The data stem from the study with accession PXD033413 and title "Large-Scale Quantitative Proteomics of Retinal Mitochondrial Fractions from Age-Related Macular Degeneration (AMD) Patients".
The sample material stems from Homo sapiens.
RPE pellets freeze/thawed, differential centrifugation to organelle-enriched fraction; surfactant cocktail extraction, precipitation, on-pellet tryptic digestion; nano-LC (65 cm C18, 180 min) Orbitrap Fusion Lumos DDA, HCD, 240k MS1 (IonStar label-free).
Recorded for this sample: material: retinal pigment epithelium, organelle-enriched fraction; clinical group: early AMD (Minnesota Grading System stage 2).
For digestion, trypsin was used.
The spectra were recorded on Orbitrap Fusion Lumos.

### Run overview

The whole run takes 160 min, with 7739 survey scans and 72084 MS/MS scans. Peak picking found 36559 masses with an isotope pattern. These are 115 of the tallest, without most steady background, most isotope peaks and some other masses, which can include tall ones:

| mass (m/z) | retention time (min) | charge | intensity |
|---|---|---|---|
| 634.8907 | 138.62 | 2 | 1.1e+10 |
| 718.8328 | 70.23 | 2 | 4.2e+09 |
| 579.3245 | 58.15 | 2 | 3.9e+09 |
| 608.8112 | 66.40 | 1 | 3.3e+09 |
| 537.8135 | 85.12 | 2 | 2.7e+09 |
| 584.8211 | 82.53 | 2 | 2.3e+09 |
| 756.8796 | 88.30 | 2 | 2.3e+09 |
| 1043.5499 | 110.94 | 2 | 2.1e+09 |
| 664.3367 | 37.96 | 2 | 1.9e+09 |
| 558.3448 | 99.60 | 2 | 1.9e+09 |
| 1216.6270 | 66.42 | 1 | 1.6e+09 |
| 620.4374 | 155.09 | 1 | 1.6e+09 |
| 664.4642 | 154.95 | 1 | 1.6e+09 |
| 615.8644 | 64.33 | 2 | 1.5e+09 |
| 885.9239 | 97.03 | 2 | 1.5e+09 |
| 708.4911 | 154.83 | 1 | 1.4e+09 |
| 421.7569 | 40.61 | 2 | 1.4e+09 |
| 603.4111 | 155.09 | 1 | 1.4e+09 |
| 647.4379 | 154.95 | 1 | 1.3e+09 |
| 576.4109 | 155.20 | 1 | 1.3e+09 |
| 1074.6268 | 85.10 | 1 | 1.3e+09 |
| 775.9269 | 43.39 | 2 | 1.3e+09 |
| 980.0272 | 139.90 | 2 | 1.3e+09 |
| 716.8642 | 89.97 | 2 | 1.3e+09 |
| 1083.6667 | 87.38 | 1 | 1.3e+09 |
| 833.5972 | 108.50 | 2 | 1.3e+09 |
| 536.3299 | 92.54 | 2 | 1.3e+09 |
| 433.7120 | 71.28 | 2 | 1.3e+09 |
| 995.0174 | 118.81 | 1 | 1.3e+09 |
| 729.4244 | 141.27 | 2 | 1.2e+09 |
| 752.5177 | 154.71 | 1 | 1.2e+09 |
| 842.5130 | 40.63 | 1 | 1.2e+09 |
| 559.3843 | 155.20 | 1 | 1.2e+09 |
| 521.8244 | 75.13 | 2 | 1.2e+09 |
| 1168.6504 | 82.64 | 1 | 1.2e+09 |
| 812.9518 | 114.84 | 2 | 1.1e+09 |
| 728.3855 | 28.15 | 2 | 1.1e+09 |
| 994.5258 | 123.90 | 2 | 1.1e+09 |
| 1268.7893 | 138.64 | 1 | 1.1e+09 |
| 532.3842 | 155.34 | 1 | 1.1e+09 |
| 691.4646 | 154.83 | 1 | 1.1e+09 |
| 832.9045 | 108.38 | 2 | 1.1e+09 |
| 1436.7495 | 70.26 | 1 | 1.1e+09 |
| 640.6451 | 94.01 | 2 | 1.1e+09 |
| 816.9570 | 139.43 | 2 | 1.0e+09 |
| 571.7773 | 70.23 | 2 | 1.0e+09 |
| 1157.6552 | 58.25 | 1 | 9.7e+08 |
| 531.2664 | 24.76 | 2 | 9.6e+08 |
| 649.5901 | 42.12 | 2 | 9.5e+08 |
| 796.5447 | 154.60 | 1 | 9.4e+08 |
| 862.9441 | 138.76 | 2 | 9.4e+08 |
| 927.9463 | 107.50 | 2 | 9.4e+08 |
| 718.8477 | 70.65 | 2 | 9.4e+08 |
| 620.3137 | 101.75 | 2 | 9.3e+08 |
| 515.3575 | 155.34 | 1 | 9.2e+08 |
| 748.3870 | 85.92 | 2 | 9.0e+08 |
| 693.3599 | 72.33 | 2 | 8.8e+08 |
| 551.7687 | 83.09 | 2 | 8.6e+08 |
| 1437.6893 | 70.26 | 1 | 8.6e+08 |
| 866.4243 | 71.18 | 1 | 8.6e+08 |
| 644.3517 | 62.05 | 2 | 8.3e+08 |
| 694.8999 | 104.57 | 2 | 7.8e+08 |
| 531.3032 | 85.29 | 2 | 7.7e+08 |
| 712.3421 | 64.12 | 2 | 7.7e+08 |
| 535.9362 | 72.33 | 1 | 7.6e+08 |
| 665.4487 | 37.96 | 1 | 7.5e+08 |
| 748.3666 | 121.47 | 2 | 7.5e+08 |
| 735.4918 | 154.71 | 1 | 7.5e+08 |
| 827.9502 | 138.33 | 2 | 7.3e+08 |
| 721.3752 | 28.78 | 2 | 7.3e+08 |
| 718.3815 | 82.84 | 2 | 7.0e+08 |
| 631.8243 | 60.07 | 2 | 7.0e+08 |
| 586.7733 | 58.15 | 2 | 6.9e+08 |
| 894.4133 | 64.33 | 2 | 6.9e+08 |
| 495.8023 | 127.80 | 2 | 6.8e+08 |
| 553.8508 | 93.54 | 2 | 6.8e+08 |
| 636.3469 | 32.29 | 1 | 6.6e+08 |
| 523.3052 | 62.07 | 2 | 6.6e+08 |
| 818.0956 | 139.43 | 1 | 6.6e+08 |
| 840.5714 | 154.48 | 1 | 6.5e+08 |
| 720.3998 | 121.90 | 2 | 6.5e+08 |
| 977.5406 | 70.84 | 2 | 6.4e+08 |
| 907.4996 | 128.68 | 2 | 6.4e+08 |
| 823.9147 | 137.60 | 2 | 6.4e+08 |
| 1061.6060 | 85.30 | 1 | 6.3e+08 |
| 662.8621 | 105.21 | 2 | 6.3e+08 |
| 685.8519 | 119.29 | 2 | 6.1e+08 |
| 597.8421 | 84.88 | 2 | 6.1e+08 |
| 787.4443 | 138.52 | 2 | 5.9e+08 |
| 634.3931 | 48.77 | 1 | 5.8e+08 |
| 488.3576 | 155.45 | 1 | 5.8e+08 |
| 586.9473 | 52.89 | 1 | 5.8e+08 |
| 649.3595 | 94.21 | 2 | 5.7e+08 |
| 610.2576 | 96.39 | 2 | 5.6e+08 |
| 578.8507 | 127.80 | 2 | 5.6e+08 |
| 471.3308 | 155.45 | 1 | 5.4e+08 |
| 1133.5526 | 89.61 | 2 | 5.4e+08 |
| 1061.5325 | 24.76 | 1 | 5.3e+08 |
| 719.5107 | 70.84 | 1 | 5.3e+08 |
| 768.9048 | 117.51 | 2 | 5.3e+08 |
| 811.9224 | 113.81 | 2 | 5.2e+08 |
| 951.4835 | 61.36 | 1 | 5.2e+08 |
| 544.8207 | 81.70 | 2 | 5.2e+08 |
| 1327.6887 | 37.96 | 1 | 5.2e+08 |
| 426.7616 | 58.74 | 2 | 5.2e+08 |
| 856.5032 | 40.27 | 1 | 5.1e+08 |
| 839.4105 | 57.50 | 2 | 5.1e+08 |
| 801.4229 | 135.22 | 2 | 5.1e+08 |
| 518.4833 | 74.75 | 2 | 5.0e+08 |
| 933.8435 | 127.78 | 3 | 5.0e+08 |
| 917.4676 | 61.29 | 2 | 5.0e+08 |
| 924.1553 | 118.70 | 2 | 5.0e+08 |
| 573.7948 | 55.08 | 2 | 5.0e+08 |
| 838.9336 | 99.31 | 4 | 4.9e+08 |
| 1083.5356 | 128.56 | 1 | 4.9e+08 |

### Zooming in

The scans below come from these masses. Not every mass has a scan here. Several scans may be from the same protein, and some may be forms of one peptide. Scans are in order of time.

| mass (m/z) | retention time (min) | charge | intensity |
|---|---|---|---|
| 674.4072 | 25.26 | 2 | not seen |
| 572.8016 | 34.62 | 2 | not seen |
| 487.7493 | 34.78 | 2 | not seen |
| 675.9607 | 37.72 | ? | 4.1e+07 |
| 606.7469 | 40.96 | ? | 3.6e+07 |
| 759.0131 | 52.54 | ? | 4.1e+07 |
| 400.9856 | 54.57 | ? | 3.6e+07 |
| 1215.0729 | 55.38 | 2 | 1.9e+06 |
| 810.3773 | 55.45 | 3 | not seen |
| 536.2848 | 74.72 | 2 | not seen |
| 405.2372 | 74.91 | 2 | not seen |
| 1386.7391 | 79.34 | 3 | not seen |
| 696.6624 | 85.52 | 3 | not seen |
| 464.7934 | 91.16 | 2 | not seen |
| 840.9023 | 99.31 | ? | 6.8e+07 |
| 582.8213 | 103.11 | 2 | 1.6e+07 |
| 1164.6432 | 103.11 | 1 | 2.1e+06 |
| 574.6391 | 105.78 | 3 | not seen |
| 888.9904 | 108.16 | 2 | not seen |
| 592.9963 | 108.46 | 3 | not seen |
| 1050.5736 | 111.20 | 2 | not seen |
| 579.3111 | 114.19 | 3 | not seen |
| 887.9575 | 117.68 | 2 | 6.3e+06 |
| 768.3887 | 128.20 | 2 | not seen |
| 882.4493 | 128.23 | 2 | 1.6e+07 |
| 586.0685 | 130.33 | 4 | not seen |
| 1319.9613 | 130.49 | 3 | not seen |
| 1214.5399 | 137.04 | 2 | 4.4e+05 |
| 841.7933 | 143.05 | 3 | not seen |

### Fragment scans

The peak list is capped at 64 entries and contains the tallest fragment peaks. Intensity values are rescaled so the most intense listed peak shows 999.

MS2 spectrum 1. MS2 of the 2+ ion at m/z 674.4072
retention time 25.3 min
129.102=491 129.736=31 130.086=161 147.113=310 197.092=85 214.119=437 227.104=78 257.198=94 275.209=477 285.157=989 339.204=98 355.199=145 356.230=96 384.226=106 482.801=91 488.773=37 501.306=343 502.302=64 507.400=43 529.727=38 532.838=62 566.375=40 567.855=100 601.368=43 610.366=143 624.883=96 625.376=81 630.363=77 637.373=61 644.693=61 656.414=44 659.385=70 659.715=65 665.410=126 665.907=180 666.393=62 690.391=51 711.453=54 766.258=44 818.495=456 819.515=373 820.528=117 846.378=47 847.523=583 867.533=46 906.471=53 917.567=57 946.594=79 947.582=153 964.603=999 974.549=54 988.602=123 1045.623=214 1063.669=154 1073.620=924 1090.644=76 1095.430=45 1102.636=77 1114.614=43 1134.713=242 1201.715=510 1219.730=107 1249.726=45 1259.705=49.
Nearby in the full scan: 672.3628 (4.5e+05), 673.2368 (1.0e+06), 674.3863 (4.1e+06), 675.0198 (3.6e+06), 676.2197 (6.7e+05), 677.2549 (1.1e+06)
Marked peaks: {"y1+": 147.11, "y2+": 275.21, "y4+": 501.31, "y6+": 711.45, "y6++": 356.23, "y7+": 867.53, "y8+": 964.60, "y8++": 482.80, "y9+": 1063.67, "y10+": 1134.71, "y10++": 567.86, "y11++": 624.88, "b2+": 214.12, "b3+": 285.16, "b4+": 384.23, "b6+": 637.37, "b8+": 847.52, "b10+": 1073.62, "b11+": 1201.72, "b11++": 601.37, "y1-H2O+": 129.10, "y1-NH3+": 130.09, "y2-H2O+": 257.20, "y8-H2O+": 946.59, "y8-NH3+": 947.58, "b2-NH3+": 197.09, "a10+": 1045.62, "precursor-H2O++": 665.41, "precursor-NH3++": 665.91, "internal PE": 227.10, "internal PEK": 355.20}
Best candidate: VNAVPRPIPEKK [high, 99%]
From: Transmembrane 9 superfamily member 3 (TM9SF3, Q9HD45)

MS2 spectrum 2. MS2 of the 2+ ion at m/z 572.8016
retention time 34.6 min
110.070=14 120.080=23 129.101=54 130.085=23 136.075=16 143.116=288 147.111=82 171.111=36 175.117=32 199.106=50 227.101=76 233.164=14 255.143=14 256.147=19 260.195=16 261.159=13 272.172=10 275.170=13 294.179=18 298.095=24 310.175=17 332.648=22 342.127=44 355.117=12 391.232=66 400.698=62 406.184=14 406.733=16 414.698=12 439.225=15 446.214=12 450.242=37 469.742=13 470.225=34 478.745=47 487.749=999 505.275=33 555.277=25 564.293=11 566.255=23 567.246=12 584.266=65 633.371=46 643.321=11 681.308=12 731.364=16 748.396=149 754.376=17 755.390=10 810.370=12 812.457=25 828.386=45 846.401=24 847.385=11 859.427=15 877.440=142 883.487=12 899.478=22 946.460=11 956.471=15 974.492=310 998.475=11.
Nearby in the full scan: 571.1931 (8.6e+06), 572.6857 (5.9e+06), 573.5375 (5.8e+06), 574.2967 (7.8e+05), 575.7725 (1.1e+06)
Marked peaks: {"y1+": 147.11, "y2+": 294.18, "y3+": 391.23, "y4+": 505.28, "y5+": 633.37, "y6+": 748.40, "y7+": 877.44, "y7++": 439.23, "y8+": 974.49, "y8++": 487.75, "b2+": 171.11, "b7+": 754.38, "b9+": 998.48, "y1-H2O+": 129.10, "y1-NH3+": 130.09, "y6-NH3+": 731.36, "y7-H2O+": 859.43, "y8-H2O+": 956.47, "y8-H2O++": 478.75, "a2+": 143.12, "precursor-NH3++": 564.29, "internal PE-CO": 199.11, "internal PE": 227.10, "internal PED": 342.13, "internal PEDK": 470.23, "internal PEDKN": 584.27, "F immonium": 120.08}
Best candidate: GIPEDKNPFK [high, 99%]
From: Guanine nucleotide-binding protein G(T) subunit gamma-T1 (GNGT1, P63211) (or a close relative)

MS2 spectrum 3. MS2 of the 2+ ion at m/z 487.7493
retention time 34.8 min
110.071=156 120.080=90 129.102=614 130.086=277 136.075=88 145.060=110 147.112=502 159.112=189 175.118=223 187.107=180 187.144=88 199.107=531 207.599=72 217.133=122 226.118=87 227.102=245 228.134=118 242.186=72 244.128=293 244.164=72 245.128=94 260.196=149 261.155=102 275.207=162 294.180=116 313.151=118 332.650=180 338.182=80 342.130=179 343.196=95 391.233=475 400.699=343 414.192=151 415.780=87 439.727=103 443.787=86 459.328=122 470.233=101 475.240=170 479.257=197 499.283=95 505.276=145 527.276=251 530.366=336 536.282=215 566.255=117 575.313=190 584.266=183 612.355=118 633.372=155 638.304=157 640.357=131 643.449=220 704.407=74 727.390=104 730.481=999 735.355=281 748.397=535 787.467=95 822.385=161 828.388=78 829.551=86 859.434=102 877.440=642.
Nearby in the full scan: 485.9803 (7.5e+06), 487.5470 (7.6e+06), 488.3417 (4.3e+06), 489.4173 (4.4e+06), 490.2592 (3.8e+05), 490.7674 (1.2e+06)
Against scan 2, this peptide measures about 170.10 Da lighter. Recurring here: scan 2's y1+, y2+, y3+, y4+, y5+, y6+ and y7+. Shifted by that mass: that scan's b7+ to 584.27 (b5+ here), b9+ to 828.39 (b7+ here).
Marked peaks: {"y1+": 147.11, "y2+": 294.18, "y3+": 391.23, "y4+": 505.28, "y5+": 633.37, "y6+": 748.40, "y7+": 877.44, "b2+": 227.10, "b3+": 342.13, "b5+": 584.27, "b7+": 828.39, "y1-H2O+": 129.10, "y1-NH3+": 130.09, "y7-H2O+": 859.43, "b5-H2O+": 566.26, "b6-NH3++": 332.65, "a2+": 199.11, "F immonium": 120.08}
Best candidate: PEDKNPFK [high, 99%]
From: Guanine nucleotide-binding protein G(T) subunit gamma-T1 (GNGT1, P63211) (or a close relative)

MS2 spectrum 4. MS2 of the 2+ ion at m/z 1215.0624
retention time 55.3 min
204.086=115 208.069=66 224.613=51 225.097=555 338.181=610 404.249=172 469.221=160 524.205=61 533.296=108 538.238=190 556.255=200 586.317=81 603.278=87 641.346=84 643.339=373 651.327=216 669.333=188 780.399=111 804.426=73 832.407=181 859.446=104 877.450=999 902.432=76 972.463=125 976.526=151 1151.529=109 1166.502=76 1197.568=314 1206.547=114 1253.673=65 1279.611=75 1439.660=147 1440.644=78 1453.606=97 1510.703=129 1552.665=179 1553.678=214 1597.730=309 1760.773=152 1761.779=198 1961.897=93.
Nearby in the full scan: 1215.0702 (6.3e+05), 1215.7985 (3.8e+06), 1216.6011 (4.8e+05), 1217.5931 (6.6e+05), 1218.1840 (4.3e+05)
Marked peaks: {"y5+": 586.32, "y6+": 643.34, "y7+": 780.40, "y8+": 877.45, "y9+": 976.53, "y12+": 1279.61, "y13+": 1439.66, "y14+": 1510.70, "y15+": 1597.73, "y16+": 1760.77, "b2+": 225.10, "b3+": 338.18, "b4+": 469.22, "b5+": 556.26, "b6+": 669.33, "b7+": 832.41, "b13+": 1453.61, "b14+": 1552.67, "y8-H2O+": 859.45, "b5-H2O+": 538.24, "b6-H2O+": 651.33, "b9-H2O+": 972.46, "a6+": 641.35, "precursor-NH3++": 1206.55, "b14+ M+1": 1553.68, "y16+ M+1": 1761.78}
Best candidate: SHLMSLYSAC(+57.02)SSEVPHGPVDQK [high, 99%]
From: BAG family molecular chaperone regulator 2 (BAG2, O95816)

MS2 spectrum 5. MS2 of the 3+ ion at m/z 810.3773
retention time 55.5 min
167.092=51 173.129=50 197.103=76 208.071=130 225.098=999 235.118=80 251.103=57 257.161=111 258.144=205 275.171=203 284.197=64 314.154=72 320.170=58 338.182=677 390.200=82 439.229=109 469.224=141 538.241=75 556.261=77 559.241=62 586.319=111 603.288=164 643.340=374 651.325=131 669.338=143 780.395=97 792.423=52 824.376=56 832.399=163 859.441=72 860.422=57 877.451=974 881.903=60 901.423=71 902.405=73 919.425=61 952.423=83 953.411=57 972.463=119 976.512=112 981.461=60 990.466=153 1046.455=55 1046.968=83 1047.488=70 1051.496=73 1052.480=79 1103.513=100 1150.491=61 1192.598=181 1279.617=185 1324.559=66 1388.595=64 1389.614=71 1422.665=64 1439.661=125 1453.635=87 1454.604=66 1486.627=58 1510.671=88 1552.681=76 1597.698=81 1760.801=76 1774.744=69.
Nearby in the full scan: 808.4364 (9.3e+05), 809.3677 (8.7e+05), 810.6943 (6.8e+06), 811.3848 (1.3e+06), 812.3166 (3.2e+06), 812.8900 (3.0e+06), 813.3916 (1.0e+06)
The same neutral mass as scan 4, at another charge and at about the same time. Recurring here: that scan's y7+, y8+, y9+, y12+, y13+, y14+, y15+ and y16+.
Marked peaks: {"y2+": 275.17, "y3+": 390.20, "y5+": 586.32, "y6+": 643.34, "y7+": 780.40, "y8+": 877.45, "y8++": 439.23, "y9+": 976.51, "y11+": 1192.60, "y12+": 1279.62, "y13+": 1439.66, "y14+": 1510.67, "y15+": 1597.70, "y16+": 1760.80, "b2+": 225.10, "b3+": 338.18, "b4+": 469.22, "b4++": 235.12, "b5+": 556.26, "b6+": 669.34, "b7+": 832.40, "b8+": 919.43, "b9+": 990.47, "b10+": 1150.49, "b12+": 1324.56, "b13+": 1453.64, "b14+": 1552.68, "y2-H2O+": 257.16, "y2-NH3+": 258.14, "y8-H2O+": 859.44, "y8-NH3+": 860.42, "b3-H2O+": 320.17, "b5-H2O+": 538.24, "b6-H2O+": 651.33, "b8-H2O+": 901.42, "b9-H2O+": 972.46, "a2+": 197.10, "internal YS": 251.10, "internal PHGPVD": 603.29}
Best candidate: SHLMSLYSAC(+57.02)SSEVPHGPVDQK [high, 99%]
From: BAG family molecular chaperone regulator 2 (BAG2, O95816)

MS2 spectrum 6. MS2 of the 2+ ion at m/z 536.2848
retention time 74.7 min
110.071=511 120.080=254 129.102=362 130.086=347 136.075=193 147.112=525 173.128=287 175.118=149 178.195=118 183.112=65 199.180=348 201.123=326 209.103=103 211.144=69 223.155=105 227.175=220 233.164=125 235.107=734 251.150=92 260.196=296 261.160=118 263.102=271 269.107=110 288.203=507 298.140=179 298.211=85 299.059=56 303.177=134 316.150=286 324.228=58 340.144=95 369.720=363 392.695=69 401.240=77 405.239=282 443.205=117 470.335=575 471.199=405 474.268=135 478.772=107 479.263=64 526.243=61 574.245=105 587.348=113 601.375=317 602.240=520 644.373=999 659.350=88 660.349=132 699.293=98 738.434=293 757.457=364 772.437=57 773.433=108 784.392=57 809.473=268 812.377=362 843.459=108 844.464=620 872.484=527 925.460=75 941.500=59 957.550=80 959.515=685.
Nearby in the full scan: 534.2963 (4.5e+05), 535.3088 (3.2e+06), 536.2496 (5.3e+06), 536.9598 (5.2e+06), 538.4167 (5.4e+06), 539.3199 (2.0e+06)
Marked peaks: {"y1+": 147.11, "y2+": 260.20, "y4+": 470.34, "y5+": 601.38, "y6+": 738.43, "y6++": 369.72, "y7+": 809.47, "y7++": 405.24, "y8++": 478.77, "b2+": 263.10, "b4+": 471.20, "b5+": 602.24, "b6+": 699.29, "b7+": 812.38, "b8+": 925.46, "y1-H2O+": 129.10, "y1-NH3+": 130.09, "a2+": 235.11, "a4+": 443.21, "a5+": 574.25, "internal LL-CO": 199.18, "internal AH": 209.10, "internal PL": 211.14, "internal LL": 227.18, "internal HM": 269.11, "internal PLL": 324.23, "internal AHM": 340.14, "H immonium": 110.07, "F immonium": 120.08}
Best candidate: DFAHMPLLK [high, 99%]
From: Sterol 26-hydroxylase, mitochondrial (CYP27A1, Q02318)

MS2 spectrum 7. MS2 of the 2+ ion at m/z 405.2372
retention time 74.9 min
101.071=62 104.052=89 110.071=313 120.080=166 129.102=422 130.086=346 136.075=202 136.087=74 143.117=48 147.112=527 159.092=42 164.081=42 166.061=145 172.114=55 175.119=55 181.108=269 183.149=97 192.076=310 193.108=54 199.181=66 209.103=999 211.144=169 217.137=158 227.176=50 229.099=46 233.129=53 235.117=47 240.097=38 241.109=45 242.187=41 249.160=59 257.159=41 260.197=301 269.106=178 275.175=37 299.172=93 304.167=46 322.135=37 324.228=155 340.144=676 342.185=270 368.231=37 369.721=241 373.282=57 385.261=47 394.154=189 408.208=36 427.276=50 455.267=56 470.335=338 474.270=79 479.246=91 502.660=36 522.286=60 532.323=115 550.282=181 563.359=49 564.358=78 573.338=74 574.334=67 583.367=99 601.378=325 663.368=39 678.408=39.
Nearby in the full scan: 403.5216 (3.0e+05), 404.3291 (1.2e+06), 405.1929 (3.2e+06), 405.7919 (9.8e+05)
Against scan 6, the neutral mass is about 262.10 Da lighter. The peaks in common include scan 6's y1+, y2+, y4+, y5+ and y6++. Moved by the same mass: that scan's b4+ to 209.10 (b2+ here), b5+ to 340.14 (b3+ here), b7+ to 550.28 (b5+ here), b8+ to 663.37 (b6+ here).
Marked peaks: {"y1+": 147.11, "y2+": 260.20, "y3+": 373.28, "y4+": 470.34, "y5+": 601.38, "y6++": 369.72, "b2+": 209.10, "b3+": 340.14, "b5+": 550.28, "b6+": 663.37, "y1-H2O+": 129.10, "y1-NH3+": 130.09, "y2-H2O+": 242.19, "b3-H2O+": 322.14, "a2+": 181.11, "a5+": 522.29, "internal PL-CO": 183.15, "internal LL-CO": 199.18, "internal PL": 211.14, "internal LL": 227.18, "internal HM": 269.11, "internal PLL": 324.23, "internal MPL": 342.19, "internal MPLL": 455.27, "internal HMPL": 479.25, "M immonium": 104.05, "H immonium": 110.07}
Best candidate: AHMPLLK [high, 99%]
From: Sterol 26-hydroxylase, mitochondrial (CYP27A1, Q02318)

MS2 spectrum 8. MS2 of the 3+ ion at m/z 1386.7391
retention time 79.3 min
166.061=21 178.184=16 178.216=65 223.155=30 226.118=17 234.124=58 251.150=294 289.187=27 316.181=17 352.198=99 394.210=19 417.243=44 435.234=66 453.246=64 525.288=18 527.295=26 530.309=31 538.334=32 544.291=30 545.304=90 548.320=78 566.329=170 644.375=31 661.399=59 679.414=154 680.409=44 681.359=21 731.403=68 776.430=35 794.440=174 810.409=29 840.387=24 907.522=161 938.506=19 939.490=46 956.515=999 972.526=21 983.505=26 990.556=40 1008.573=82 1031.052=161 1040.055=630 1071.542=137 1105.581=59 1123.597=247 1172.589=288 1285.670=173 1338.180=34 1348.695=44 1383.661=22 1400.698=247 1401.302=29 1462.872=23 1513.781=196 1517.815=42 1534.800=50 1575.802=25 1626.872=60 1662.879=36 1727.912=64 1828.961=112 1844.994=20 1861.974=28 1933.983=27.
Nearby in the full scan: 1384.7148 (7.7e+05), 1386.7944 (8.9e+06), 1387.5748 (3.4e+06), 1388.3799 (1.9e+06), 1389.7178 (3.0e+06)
Marked peaks: none
Best candidate: unassigned

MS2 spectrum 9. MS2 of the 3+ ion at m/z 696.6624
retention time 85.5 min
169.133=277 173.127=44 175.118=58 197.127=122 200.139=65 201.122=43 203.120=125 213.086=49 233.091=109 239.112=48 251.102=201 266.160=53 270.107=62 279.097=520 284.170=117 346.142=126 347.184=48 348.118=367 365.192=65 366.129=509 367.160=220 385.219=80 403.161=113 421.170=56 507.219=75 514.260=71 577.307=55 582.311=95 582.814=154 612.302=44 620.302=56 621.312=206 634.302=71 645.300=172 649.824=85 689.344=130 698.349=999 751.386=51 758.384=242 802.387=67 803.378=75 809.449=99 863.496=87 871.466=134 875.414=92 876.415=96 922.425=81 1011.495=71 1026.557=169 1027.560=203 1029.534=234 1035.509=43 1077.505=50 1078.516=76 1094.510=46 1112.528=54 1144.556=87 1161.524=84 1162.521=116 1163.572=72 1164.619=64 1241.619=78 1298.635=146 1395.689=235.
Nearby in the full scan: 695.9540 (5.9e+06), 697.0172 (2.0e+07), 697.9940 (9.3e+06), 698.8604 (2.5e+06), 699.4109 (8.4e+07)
Marked peaks: none
Best candidate: no confident match

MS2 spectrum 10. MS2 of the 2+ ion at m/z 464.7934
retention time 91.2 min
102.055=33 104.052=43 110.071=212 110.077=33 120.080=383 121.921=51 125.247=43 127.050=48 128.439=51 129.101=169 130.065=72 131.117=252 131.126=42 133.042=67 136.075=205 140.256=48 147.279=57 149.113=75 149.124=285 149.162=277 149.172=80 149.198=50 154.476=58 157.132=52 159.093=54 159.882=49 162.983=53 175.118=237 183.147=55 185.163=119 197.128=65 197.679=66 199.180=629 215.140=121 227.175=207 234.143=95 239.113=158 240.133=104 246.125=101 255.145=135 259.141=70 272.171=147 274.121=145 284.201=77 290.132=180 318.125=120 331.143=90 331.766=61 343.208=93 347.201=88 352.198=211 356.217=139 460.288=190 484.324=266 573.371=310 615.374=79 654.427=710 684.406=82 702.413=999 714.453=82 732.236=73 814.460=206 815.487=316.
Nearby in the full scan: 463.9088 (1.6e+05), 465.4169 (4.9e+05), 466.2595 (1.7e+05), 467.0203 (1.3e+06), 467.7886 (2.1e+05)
Marked peaks: {"y1+": 175.12, "y3+": 347.20, "y4+": 460.29, "y5+": 573.37, "y6+": 702.41, "y7+": 815.49, "b2+": 227.18, "b3+": 356.22, "y2-NH3+": 259.14, "y6-H2O+": 684.41, "a2+": 199.18, "E immonium": 102.06}
Best candidate: LIEILATR [high, 99%]
From: Annexin A6 (ANXA6, P08133)

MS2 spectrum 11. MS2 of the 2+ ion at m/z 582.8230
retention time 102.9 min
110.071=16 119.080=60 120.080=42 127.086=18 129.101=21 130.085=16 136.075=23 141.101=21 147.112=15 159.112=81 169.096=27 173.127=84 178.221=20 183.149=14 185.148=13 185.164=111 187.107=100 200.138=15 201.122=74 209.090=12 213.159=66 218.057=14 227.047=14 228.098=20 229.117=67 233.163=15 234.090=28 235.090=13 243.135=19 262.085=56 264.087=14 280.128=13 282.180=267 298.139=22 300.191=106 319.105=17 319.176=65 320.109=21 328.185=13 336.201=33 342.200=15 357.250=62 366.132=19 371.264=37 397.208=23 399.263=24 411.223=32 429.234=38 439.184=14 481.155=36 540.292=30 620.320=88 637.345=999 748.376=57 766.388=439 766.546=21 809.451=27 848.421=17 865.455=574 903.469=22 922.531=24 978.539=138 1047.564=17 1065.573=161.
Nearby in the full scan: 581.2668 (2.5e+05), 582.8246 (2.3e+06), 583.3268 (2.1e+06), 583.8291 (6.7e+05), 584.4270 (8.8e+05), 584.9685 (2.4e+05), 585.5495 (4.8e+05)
Marked peaks: {"y2+": 336.20, "y4+": 540.29, "y5+": 637.35, "y5++": 319.18, "y6+": 766.39, "y7+": 865.46, "y8+": 978.54, "y9+": 1065.57, "b2+": 187.11, "b3+": 300.19, "b4+": 399.26, "y5-NH3+": 620.32, "y6-H2O+": 748.38, "y7-NH3+": 848.42, "y9-H2O+": 1047.56, "b2-H2O+": 169.10, "b3-H2O+": 282.18, "a2+": 159.11, "a4+": 371.26, "internal SI-CO": 173.13, "internal IV-CO": 185.16, "internal SI": 201.12, "internal IV": 213.16, "internal VE": 229.12, "internal IVE": 342.20, "internal SIVE": 429.23, "F immonium": 120.08}
Best candidate: VSIVEPGFFR(+14.02) [fairly high, 85%] / something else [very low, 15%]
From: Retinol dehydrogenase 5 (RDH5, Q92781)

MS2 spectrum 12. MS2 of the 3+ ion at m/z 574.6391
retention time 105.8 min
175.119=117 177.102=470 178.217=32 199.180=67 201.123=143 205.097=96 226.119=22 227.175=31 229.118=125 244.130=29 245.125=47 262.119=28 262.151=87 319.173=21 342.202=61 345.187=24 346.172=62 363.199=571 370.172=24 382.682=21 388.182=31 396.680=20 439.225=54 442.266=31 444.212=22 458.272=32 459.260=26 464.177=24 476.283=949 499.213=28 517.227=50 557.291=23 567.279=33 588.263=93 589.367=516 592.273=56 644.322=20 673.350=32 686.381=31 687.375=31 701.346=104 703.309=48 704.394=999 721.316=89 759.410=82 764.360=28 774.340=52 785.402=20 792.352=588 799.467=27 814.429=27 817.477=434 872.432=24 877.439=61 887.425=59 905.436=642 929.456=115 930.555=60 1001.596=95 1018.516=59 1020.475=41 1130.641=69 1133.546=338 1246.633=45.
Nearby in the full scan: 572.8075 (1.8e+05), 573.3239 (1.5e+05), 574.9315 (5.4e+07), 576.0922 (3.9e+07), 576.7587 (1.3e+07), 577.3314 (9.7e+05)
Marked peaks: {"y1+": 175.12, "y2+": 262.15, "y3+": 363.20, "y4+": 476.28, "y5+": 589.37, "y6+": 704.39, "y7+": 817.48, "y8+": 930.56, "y9+": 1001.60, "y10+": 1130.64, "y14++": 759.41, "b2+": 205.10, "b3+": 262.12, "b5+": 464.18, "b6+": 592.27, "b7+": 721.32, "b8+": 792.35, "b8++": 396.68, "b9+": 905.44, "b10+": 1018.52, "b11+": 1133.55, "b11++": 567.28, "b12+": 1246.63, "y2-NH3+": 245.13, "y3-H2O+": 345.19, "y3-NH3+": 346.17, "y4-H2O+": 458.27, "y4-NH3+": 459.26, "y6-H2O+": 686.38, "y7-H2O+": 799.47, "b7-H2O+": 703.31, "b8-H2O+": 774.34, "b9-H2O+": 887.43, "b9-H2O++": 444.21, "a2+": 177.10, "a8+": 764.36, "a9+": 877.44, "internal IL-CO": 199.18, "internal LD-CO": 201.12, "internal IL": 227.18, "internal LD": 229.12, "internal DK": 244.13, "internal ILD": 342.20, "internal GSDK": 388.18, "internal KEAI": 442.27}
Best candidate: GFGSDKEAILDIITSR [high, 99%]
From: Annexin A6 (ANXA6, P08133)

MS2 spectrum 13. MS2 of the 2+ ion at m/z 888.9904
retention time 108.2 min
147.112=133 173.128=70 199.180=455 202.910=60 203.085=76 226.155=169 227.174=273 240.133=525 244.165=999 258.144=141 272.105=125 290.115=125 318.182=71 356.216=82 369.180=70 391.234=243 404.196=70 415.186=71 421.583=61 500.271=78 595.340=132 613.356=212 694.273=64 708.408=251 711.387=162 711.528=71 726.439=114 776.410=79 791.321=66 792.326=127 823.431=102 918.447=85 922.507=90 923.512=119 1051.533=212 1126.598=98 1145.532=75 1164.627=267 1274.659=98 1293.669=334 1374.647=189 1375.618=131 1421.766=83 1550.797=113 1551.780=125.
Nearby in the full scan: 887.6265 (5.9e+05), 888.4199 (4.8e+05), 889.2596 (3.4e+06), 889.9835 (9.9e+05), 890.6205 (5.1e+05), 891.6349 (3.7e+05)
Marked peaks: {"y1+": 147.11, "y2+": 244.17, "y3+": 391.23, "y6+": 708.41, "y7+": 823.43, "y8+": 922.51, "y9+": 1051.53, "y10+": 1164.63, "y11+": 1293.67, "y12+": 1421.77, "y12++": 711.39, "y13+": 1550.80, "b2+": 227.17, "b3+": 356.22, "b5+": 613.36, "b6+": 726.44, "b10+": 1126.60, "y2-H2O+": 226.16, "b5-H2O+": 595.34, "a2+": 199.18, "internal EK-H2O": 240.13, "internal EK": 258.14, "internal GFL": 318.18, "internal IEKE": 500.27}
Best candidate: IIEKEIEVDGFLFPK [high, 99%]
From: Sterol 26-hydroxylase, mitochondrial (CYP27A1, Q02318)

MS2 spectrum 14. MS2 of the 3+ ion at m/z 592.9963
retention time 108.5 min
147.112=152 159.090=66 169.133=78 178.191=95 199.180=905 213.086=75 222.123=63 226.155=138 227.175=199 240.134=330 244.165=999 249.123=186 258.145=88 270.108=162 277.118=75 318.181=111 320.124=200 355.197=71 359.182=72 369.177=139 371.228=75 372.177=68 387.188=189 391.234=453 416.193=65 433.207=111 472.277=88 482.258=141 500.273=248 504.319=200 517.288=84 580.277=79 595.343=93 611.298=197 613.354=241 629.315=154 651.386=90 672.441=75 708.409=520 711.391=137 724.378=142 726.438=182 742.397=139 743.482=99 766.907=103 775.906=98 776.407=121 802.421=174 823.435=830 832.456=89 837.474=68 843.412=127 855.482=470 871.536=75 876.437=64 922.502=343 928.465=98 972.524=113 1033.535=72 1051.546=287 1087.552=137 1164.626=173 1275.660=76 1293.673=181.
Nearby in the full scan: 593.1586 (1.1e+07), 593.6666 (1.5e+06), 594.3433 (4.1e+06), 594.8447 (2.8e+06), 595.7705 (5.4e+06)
The same neutral mass as scan 13, at another charge and at about the same time. Recurring here: that scan's y3+, y6+, y7+, y8+, y9+, y10+, y11+ and y12++.
Marked peaks: {"y1+": 147.11, "y2+": 244.17, "y3+": 391.23, "y4+": 504.32, "y5+": 651.39, "y6+": 708.41, "y7+": 823.44, "y8+": 922.50, "y9+": 1051.55, "y10+": 1164.63, "y11+": 1293.67, "y12++": 711.39, "y13++": 775.91, "y14++": 832.46, "b2+": 227.18, "b5+": 613.35, "b6+": 726.44, "b7+": 855.48, "y2-H2O+": 226.16, "y9-H2O+": 1033.54, "y11-H2O+": 1275.66, "y13-H2O++": 766.91, "b5-H2O+": 595.34, "b7-H2O+": 837.47, "a2+": 199.18, "internal EK-H2O": 240.13, "internal EK": 258.15, "internal GFL": 318.18, "internal DGF": 320.12, "internal EKE-H2O": 369.18, "internal IEK": 371.23, "internal EIE": 372.18, "internal EKE": 387.19, "internal DGFL": 433.21, "internal IEKE": 500.27, "y13++ M+1": 776.41}
Best candidate: IIEKEIEVDGFLFPK [high, 99%]
From: Sterol 26-hydroxylase, mitochondrial (CYP27A1, Q02318)

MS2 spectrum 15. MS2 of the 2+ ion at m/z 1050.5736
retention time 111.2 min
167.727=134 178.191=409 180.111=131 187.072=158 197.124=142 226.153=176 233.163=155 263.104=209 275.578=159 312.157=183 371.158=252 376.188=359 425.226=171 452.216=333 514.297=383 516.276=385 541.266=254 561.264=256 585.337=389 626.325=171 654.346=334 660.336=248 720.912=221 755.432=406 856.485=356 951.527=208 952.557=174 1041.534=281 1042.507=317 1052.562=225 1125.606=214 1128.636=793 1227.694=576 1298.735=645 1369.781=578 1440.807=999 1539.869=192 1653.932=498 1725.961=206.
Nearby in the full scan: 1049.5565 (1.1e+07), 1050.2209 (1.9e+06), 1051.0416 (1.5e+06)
Marked peaks: {"y4+": 514.30, "y5+": 585.34, "y7+": 755.43, "y8+": 856.49, "y10+": 1128.64, "y11+": 1227.69, "y12+": 1298.74, "y13+": 1369.78, "y14+": 1440.81, "y14++": 720.91, "y15+": 1539.87, "y17+": 1653.93, "b2+": 263.10, "b3+": 376.19, "b6+": 561.26, "b7+": 660.34, "b12-H2O+": 1041.53}
Best candidate: DFLAGGVAAAVSK(+57.02)TAVAPIER [medium, 75%] / something else [very low, 25%]
From: ADP/ATP translocase 1 (SLC25A4, P12235), if the peptide is right

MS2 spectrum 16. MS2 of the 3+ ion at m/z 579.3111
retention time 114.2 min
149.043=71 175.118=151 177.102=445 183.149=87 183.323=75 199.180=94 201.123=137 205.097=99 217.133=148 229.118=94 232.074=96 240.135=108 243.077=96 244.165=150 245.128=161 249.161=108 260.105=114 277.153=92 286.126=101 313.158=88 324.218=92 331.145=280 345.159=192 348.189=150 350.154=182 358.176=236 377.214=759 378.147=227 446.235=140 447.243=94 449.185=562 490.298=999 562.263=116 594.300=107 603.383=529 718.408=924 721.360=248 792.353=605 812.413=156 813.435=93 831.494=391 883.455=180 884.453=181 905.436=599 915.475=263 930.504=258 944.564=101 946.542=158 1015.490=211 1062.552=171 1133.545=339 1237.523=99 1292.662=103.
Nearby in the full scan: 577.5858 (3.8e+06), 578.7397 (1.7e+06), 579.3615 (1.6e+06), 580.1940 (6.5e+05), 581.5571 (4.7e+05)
Marked peaks: none
Best candidate: no reliable match

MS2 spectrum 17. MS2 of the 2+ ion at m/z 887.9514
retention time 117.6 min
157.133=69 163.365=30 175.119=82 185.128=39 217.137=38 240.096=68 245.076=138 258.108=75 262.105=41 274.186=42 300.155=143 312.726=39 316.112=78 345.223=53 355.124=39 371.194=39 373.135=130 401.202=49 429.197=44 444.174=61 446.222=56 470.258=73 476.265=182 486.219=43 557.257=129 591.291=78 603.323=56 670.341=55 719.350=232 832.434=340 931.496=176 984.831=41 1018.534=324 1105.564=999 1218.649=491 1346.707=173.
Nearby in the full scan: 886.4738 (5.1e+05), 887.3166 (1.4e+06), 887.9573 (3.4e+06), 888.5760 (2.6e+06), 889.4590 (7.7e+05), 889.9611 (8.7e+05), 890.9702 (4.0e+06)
Marked peaks: {"y1+": 175.12, "y2+": 274.19, "y3+": 345.22, "y4+": 476.27, "y5+": 591.29, "y6+": 719.35, "y7+": 832.43, "y8+": 931.50, "y9+": 1018.53, "y10+": 1105.56, "y11+": 1218.65, "y12+": 1346.71, "b2+": 185.13, "b3+": 300.16, "b4+": 429.20, "b5+": 557.26, "b6+": 670.34, "a2+": 157.13, "a4+": 401.20, "internal EQ-H2O": 240.10, "internal DE": 245.08, "internal EQ": 258.11, "internal ADE": 316.11, "internal DEQ-H2O": 355.12, "internal EQL": 371.19, "internal DEQ": 373.14, "internal ADEQ": 444.17, "internal DEQL": 486.22}
Best candidate: LADEQLSSVIQDMAVR [high, 99%]
From: sn-1-specific diacylglycerol lipase ABHD11 (ABHD11, Q8NFV4)

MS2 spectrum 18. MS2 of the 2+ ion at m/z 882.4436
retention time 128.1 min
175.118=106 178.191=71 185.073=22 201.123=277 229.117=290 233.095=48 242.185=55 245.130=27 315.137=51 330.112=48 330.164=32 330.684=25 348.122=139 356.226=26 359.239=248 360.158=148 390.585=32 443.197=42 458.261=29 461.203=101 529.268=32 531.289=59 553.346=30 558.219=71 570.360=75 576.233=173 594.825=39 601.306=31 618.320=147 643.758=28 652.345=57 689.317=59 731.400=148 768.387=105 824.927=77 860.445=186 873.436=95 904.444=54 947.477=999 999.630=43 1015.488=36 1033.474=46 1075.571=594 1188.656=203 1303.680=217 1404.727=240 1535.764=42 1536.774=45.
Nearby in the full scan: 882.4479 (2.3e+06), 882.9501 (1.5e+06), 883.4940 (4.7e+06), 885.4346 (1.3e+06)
Marked peaks: {"y1+": 175.12, "y3+": 359.24, "y5+": 531.29, "y6+": 618.32, "y7+": 731.40, "y8+": 860.45, "y9+": 947.48, "y10+": 1075.57, "y11+": 1188.66, "y11++": 594.83, "y12+": 1303.68, "y12++": 652.35, "y13+": 1404.73, "y14+": 1535.76, "y14++": 768.39, "y15++": 824.93, "b2+": 229.12, "b3+": 360.16, "b4+": 461.20, "b5+": 576.23, "b6+": 689.32, "b8+": 904.44, "b9+": 1033.47, "b4-H2O+": 443.20, "b5-H2O+": 558.22, "b9-H2O+": 1015.49, "a2+": 201.12, "precursor-H2O++": 873.44, "internal MT": 233.10, "internal LK": 242.19, "internal LM": 245.13, "internal MTD-H2O": 330.11, "internal TDL": 330.16, "internal MTD": 348.12, "internal TDLK": 458.26, "y14+ M+1": 1536.77}
Best candidate: DLMTDLKSEISGDLAR [high, 99%]
From: Annexin A6 (ANXA6, P08133)

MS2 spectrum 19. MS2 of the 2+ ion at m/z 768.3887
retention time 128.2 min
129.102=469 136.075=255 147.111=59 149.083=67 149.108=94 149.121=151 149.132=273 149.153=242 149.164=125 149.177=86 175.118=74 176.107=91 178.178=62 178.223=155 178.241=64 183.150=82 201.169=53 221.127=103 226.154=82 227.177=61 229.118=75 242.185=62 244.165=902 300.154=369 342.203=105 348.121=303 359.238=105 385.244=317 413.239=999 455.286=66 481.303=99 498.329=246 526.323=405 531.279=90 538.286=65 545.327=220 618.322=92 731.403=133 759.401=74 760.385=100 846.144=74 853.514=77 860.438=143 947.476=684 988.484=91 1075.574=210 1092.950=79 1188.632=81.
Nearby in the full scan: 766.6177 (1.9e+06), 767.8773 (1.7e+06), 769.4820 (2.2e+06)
Compared with scan 18, the neutral mass is about 228.11 Da lighter. Shared peaks include that scan's y1+, y3+, y5+, y6+, y7+, y8+, y9+ and y10+. Shifted by that mass, divided by the ion's charge: that scan's b5+ to 348.12 (b3+ here), y12++ to 538.29 (y10++ here).
Marked peaks: {"y1+": 175.12, "y3+": 359.24, "y5+": 531.28, "y6+": 618.32, "y7+": 731.40, "y8+": 860.44, "y9+": 947.48, "y10+": 1075.57, "y10++": 538.29, "b3+": 348.12, "internal DLA": 300.15}
Best candidate: MTDLKSEISGDLAR [high, 99%]
From: Annexin A6 (ANXA6, P08133)

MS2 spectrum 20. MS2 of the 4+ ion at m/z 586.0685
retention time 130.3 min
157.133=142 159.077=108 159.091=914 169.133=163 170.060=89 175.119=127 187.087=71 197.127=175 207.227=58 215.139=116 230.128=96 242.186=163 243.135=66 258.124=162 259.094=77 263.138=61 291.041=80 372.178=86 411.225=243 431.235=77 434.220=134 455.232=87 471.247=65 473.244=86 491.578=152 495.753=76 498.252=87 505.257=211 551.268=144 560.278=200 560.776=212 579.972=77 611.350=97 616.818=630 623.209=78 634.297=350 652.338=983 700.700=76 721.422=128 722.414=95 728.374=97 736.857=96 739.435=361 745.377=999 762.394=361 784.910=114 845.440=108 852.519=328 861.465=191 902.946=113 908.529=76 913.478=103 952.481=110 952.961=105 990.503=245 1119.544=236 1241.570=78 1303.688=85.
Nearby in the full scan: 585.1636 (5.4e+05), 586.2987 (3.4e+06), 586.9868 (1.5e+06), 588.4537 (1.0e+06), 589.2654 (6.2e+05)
Marked peaks: {"y1+": 175.12, "y3+": 434.22, "y4+": 505.26, "y5+": 634.30, "y6+": 762.39, "y7+": 861.47, "y7++": 431.24, "y8+": 990.50, "y8++": 495.75, "y9+": 1119.54, "y9++": 560.28, "y10++": 616.82, "y11++": 652.34, "y12++": 745.38, "y14++": 845.44, "y15++": 902.95, "y16++": 952.48, "y18+++": 700.70, "b2+": 242.19, "b7+": 739.44, "b8+": 852.52, "y9-H2O++": 551.27, "y12-NH3++": 736.86, "b7-H2O+": 721.42, "b7-NH3+": 722.41, "internal PV-CO": 169.13, "internal PV": 197.13, "internal LE-CO": 215.14, "internal WA-CO": 230.13, "internal LE": 243.14, "internal WA": 258.12, "internal EE": 259.09, "internal LEE": 372.18, "internal PVVD": 411.23, "internal LEEV": 471.25, "internal PVVDS": 498.25, "W immonium": 159.09, "y9++ M+1": 560.78}
Best candidate: IKPVVDSLWALEEVKEAMQR [high, 99%]
From: Synaptic vesicle membrane protein VAT-1 homolog-like (VAT1L, Q9HCJ6)

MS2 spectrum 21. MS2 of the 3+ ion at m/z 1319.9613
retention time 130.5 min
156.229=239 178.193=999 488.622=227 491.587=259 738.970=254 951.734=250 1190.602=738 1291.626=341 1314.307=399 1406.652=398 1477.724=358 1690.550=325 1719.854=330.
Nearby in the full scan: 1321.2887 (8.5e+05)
Marked peaks: {"y11+": 1190.60, "y12+": 1291.63, "y13+": 1406.65, "y14+": 1477.72, "y16+": 1719.85, "precursor-NH3+++": 1314.31}
Best candidate: EEGGENLDQAREDAQVAAEILEIADTPSGDKTSLETR [low, 60%] / something else [low, 40%]
From: Annexin A6 (ANXA6, P08133), if the peptide is right

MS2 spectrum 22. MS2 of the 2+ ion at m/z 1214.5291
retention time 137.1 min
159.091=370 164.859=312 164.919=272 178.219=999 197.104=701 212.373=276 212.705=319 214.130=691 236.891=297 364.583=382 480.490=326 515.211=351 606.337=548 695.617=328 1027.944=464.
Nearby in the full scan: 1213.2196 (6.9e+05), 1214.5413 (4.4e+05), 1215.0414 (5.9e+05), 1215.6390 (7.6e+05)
Marked peaks: {"b2+": 214.13, "b6+": 606.34, "b2-NH3+": 197.10, "W immonium": 159.09}
Best candidate: GRPPPTPLFGDDDDDDDIDWLG [low, 60%] / something else [low, 40%]
From: FK506-binding protein 15 (FKBP15, Q5T1M5), if the peptide is right

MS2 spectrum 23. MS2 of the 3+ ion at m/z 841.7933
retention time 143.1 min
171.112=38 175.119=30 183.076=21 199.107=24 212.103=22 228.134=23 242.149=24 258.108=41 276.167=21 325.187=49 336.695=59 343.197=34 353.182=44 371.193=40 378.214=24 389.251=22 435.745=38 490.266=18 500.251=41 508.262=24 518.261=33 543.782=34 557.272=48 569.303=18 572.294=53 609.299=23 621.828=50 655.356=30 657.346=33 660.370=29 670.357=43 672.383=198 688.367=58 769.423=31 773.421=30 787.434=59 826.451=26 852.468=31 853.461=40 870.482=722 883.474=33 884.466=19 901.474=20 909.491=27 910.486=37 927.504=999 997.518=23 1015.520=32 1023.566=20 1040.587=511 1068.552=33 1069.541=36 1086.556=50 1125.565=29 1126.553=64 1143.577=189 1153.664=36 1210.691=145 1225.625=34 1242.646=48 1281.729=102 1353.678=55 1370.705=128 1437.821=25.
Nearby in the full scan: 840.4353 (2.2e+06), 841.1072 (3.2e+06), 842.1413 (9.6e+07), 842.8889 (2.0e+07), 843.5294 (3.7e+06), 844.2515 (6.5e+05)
Marked peaks: {"y1+": 175.12, "y2+": 276.17, "y3+": 389.25, "y5+": 672.38, "y5++": 336.70, "y7+": 870.48, "y7++": 435.75, "y8+": 927.50, "y9+": 1040.59, "y10+": 1153.66, "y11+": 1210.69, "y12+": 1281.73, "y14+": 1437.82, "b3+": 258.11, "b4+": 371.19, "b5+": 518.26, "b7+": 688.37, "b8+": 787.43, "b9+": 901.47, "b10+": 1015.52, "b11+": 1086.56, "b12+": 1143.58, "b13+": 1242.65, "b15+": 1370.71, "y5-NH3+": 655.36, "y6-H2O++": 378.21, "y7-H2O+": 852.47, "y7-NH3+": 853.46, "y8-H2O+": 909.49, "y9-NH3+": 1023.57, "b2-H2O+": 183.08, "b4-H2O+": 353.18, "b5-H2O+": 500.25, "b6-H2O+": 557.27, "b7-H2O+": 670.36, "b8-H2O+": 769.42, "b9-H2O+": 883.47, "b11-H2O+": 1068.55, "b12-H2O+": 1125.57, "b12-NH3+": 1126.55, "b13-NH3+": 1225.63, "b15-NH3+": 1353.68, "a4+": 343.20, "a5+": 490.27, "a7+": 660.37, "internal GL": 171.11, "internal PT": 199.11, "internal AGV": 228.13, "internal AGL": 242.15}
Best candidate: EAGLFGLVNNAGVAGIIGPTPWLTR [high, 99%]
From: Retinol dehydrogenase 5 (RDH5, Q92781)

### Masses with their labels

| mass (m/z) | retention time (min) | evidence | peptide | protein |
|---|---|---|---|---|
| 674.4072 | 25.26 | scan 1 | VNAVPRPIPEKK | TM9SF3 |
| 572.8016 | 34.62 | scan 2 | GIPEDKNPFK | GNGT1 (or a close relative) |
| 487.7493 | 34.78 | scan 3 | PEDKNPFK | GNGT1 (or a close relative) |
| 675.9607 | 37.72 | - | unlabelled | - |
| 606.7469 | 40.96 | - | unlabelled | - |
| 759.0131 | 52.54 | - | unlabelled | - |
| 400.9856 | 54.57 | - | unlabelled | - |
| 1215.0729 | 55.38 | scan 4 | SHLMSLYSAC(+57.02)SSEVPHGPVDQK | BAG2 |
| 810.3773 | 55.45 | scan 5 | SHLMSLYSAC(+57.02)SSEVPHGPVDQK | BAG2 |
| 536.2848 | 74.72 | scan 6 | DFAHMPLLK | CYP27A1 |
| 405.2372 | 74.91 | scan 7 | AHMPLLK | CYP27A1 |
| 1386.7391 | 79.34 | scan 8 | unlabelled | - |
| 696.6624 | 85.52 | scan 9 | unlabelled | - |
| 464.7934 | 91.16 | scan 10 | LIEILATR | ANXA6 |
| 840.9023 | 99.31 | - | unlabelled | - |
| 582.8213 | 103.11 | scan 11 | VSIVEPGFFR(+14.02) | RDH5 |
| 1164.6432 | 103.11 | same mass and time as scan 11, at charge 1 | VSIVEPGFFR(+14.02) | RDH5 |
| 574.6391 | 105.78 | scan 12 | GFGSDKEAILDIITSR | ANXA6 |
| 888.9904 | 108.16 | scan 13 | IIEKEIEVDGFLFPK | CYP27A1 |
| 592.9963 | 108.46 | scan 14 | IIEKEIEVDGFLFPK | CYP27A1 |
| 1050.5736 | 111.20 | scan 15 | DFLAGGVAAAVSK(+57.02)TAVAPIER (uncertain) | SLC25A4, if the peptide is right |
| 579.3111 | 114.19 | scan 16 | unlabelled | - |
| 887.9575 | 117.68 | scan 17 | LADEQLSSVIQDMAVR | ABHD11 |
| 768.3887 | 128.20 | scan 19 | MTDLKSEISGDLAR | ANXA6 |
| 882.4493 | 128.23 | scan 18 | DLMTDLKSEISGDLAR | ANXA6 |
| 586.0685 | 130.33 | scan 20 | IKPVVDSLWALEEVKEAMQR | VAT1L |
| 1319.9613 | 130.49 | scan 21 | EEGGENLDQAREDAQVAAEILEIADTPSGDKTSLETR (uncertain) | ANXA6, if the peptide is right |
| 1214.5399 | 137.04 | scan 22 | GRPPPTPLFGDDDDDDDIDWLG (uncertain) | FKBP15, if the peptide is right |
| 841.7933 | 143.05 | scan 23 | EAGLFGLVNNAGVAGIIGPTPWLTR | RDH5 |

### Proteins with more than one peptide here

- Scans 2 and 3: 2 peptides of Guanine nucleotide-binding protein G(T) subunit gamma-T1 (GNGT1, P63211). These scans cover residues 56-65 of its 74 residues. Each could also come from a close relative.
- Scans 6, 7, 13 and 14: 3 peptides of Sterol 26-hydroxylase, mitochondrial (CYP27A1, Q02318). These scans cover residues 379-387 and 406-420 of its 531 residues.
- Scans 10, 12, 18 and 19: 4 peptides of Annexin A6 (ANXA6, P08133). These scans cover residues 35-50, 412-427 and 458-465 of its 673 residues. Scan 21 may belong here too.
- Scans 11 and 23: 2 peptides of Retinol dehydrogenase 5 (RDH5, Q92781). These scans cover residues 102-126 and 200-209 of its 318 residues.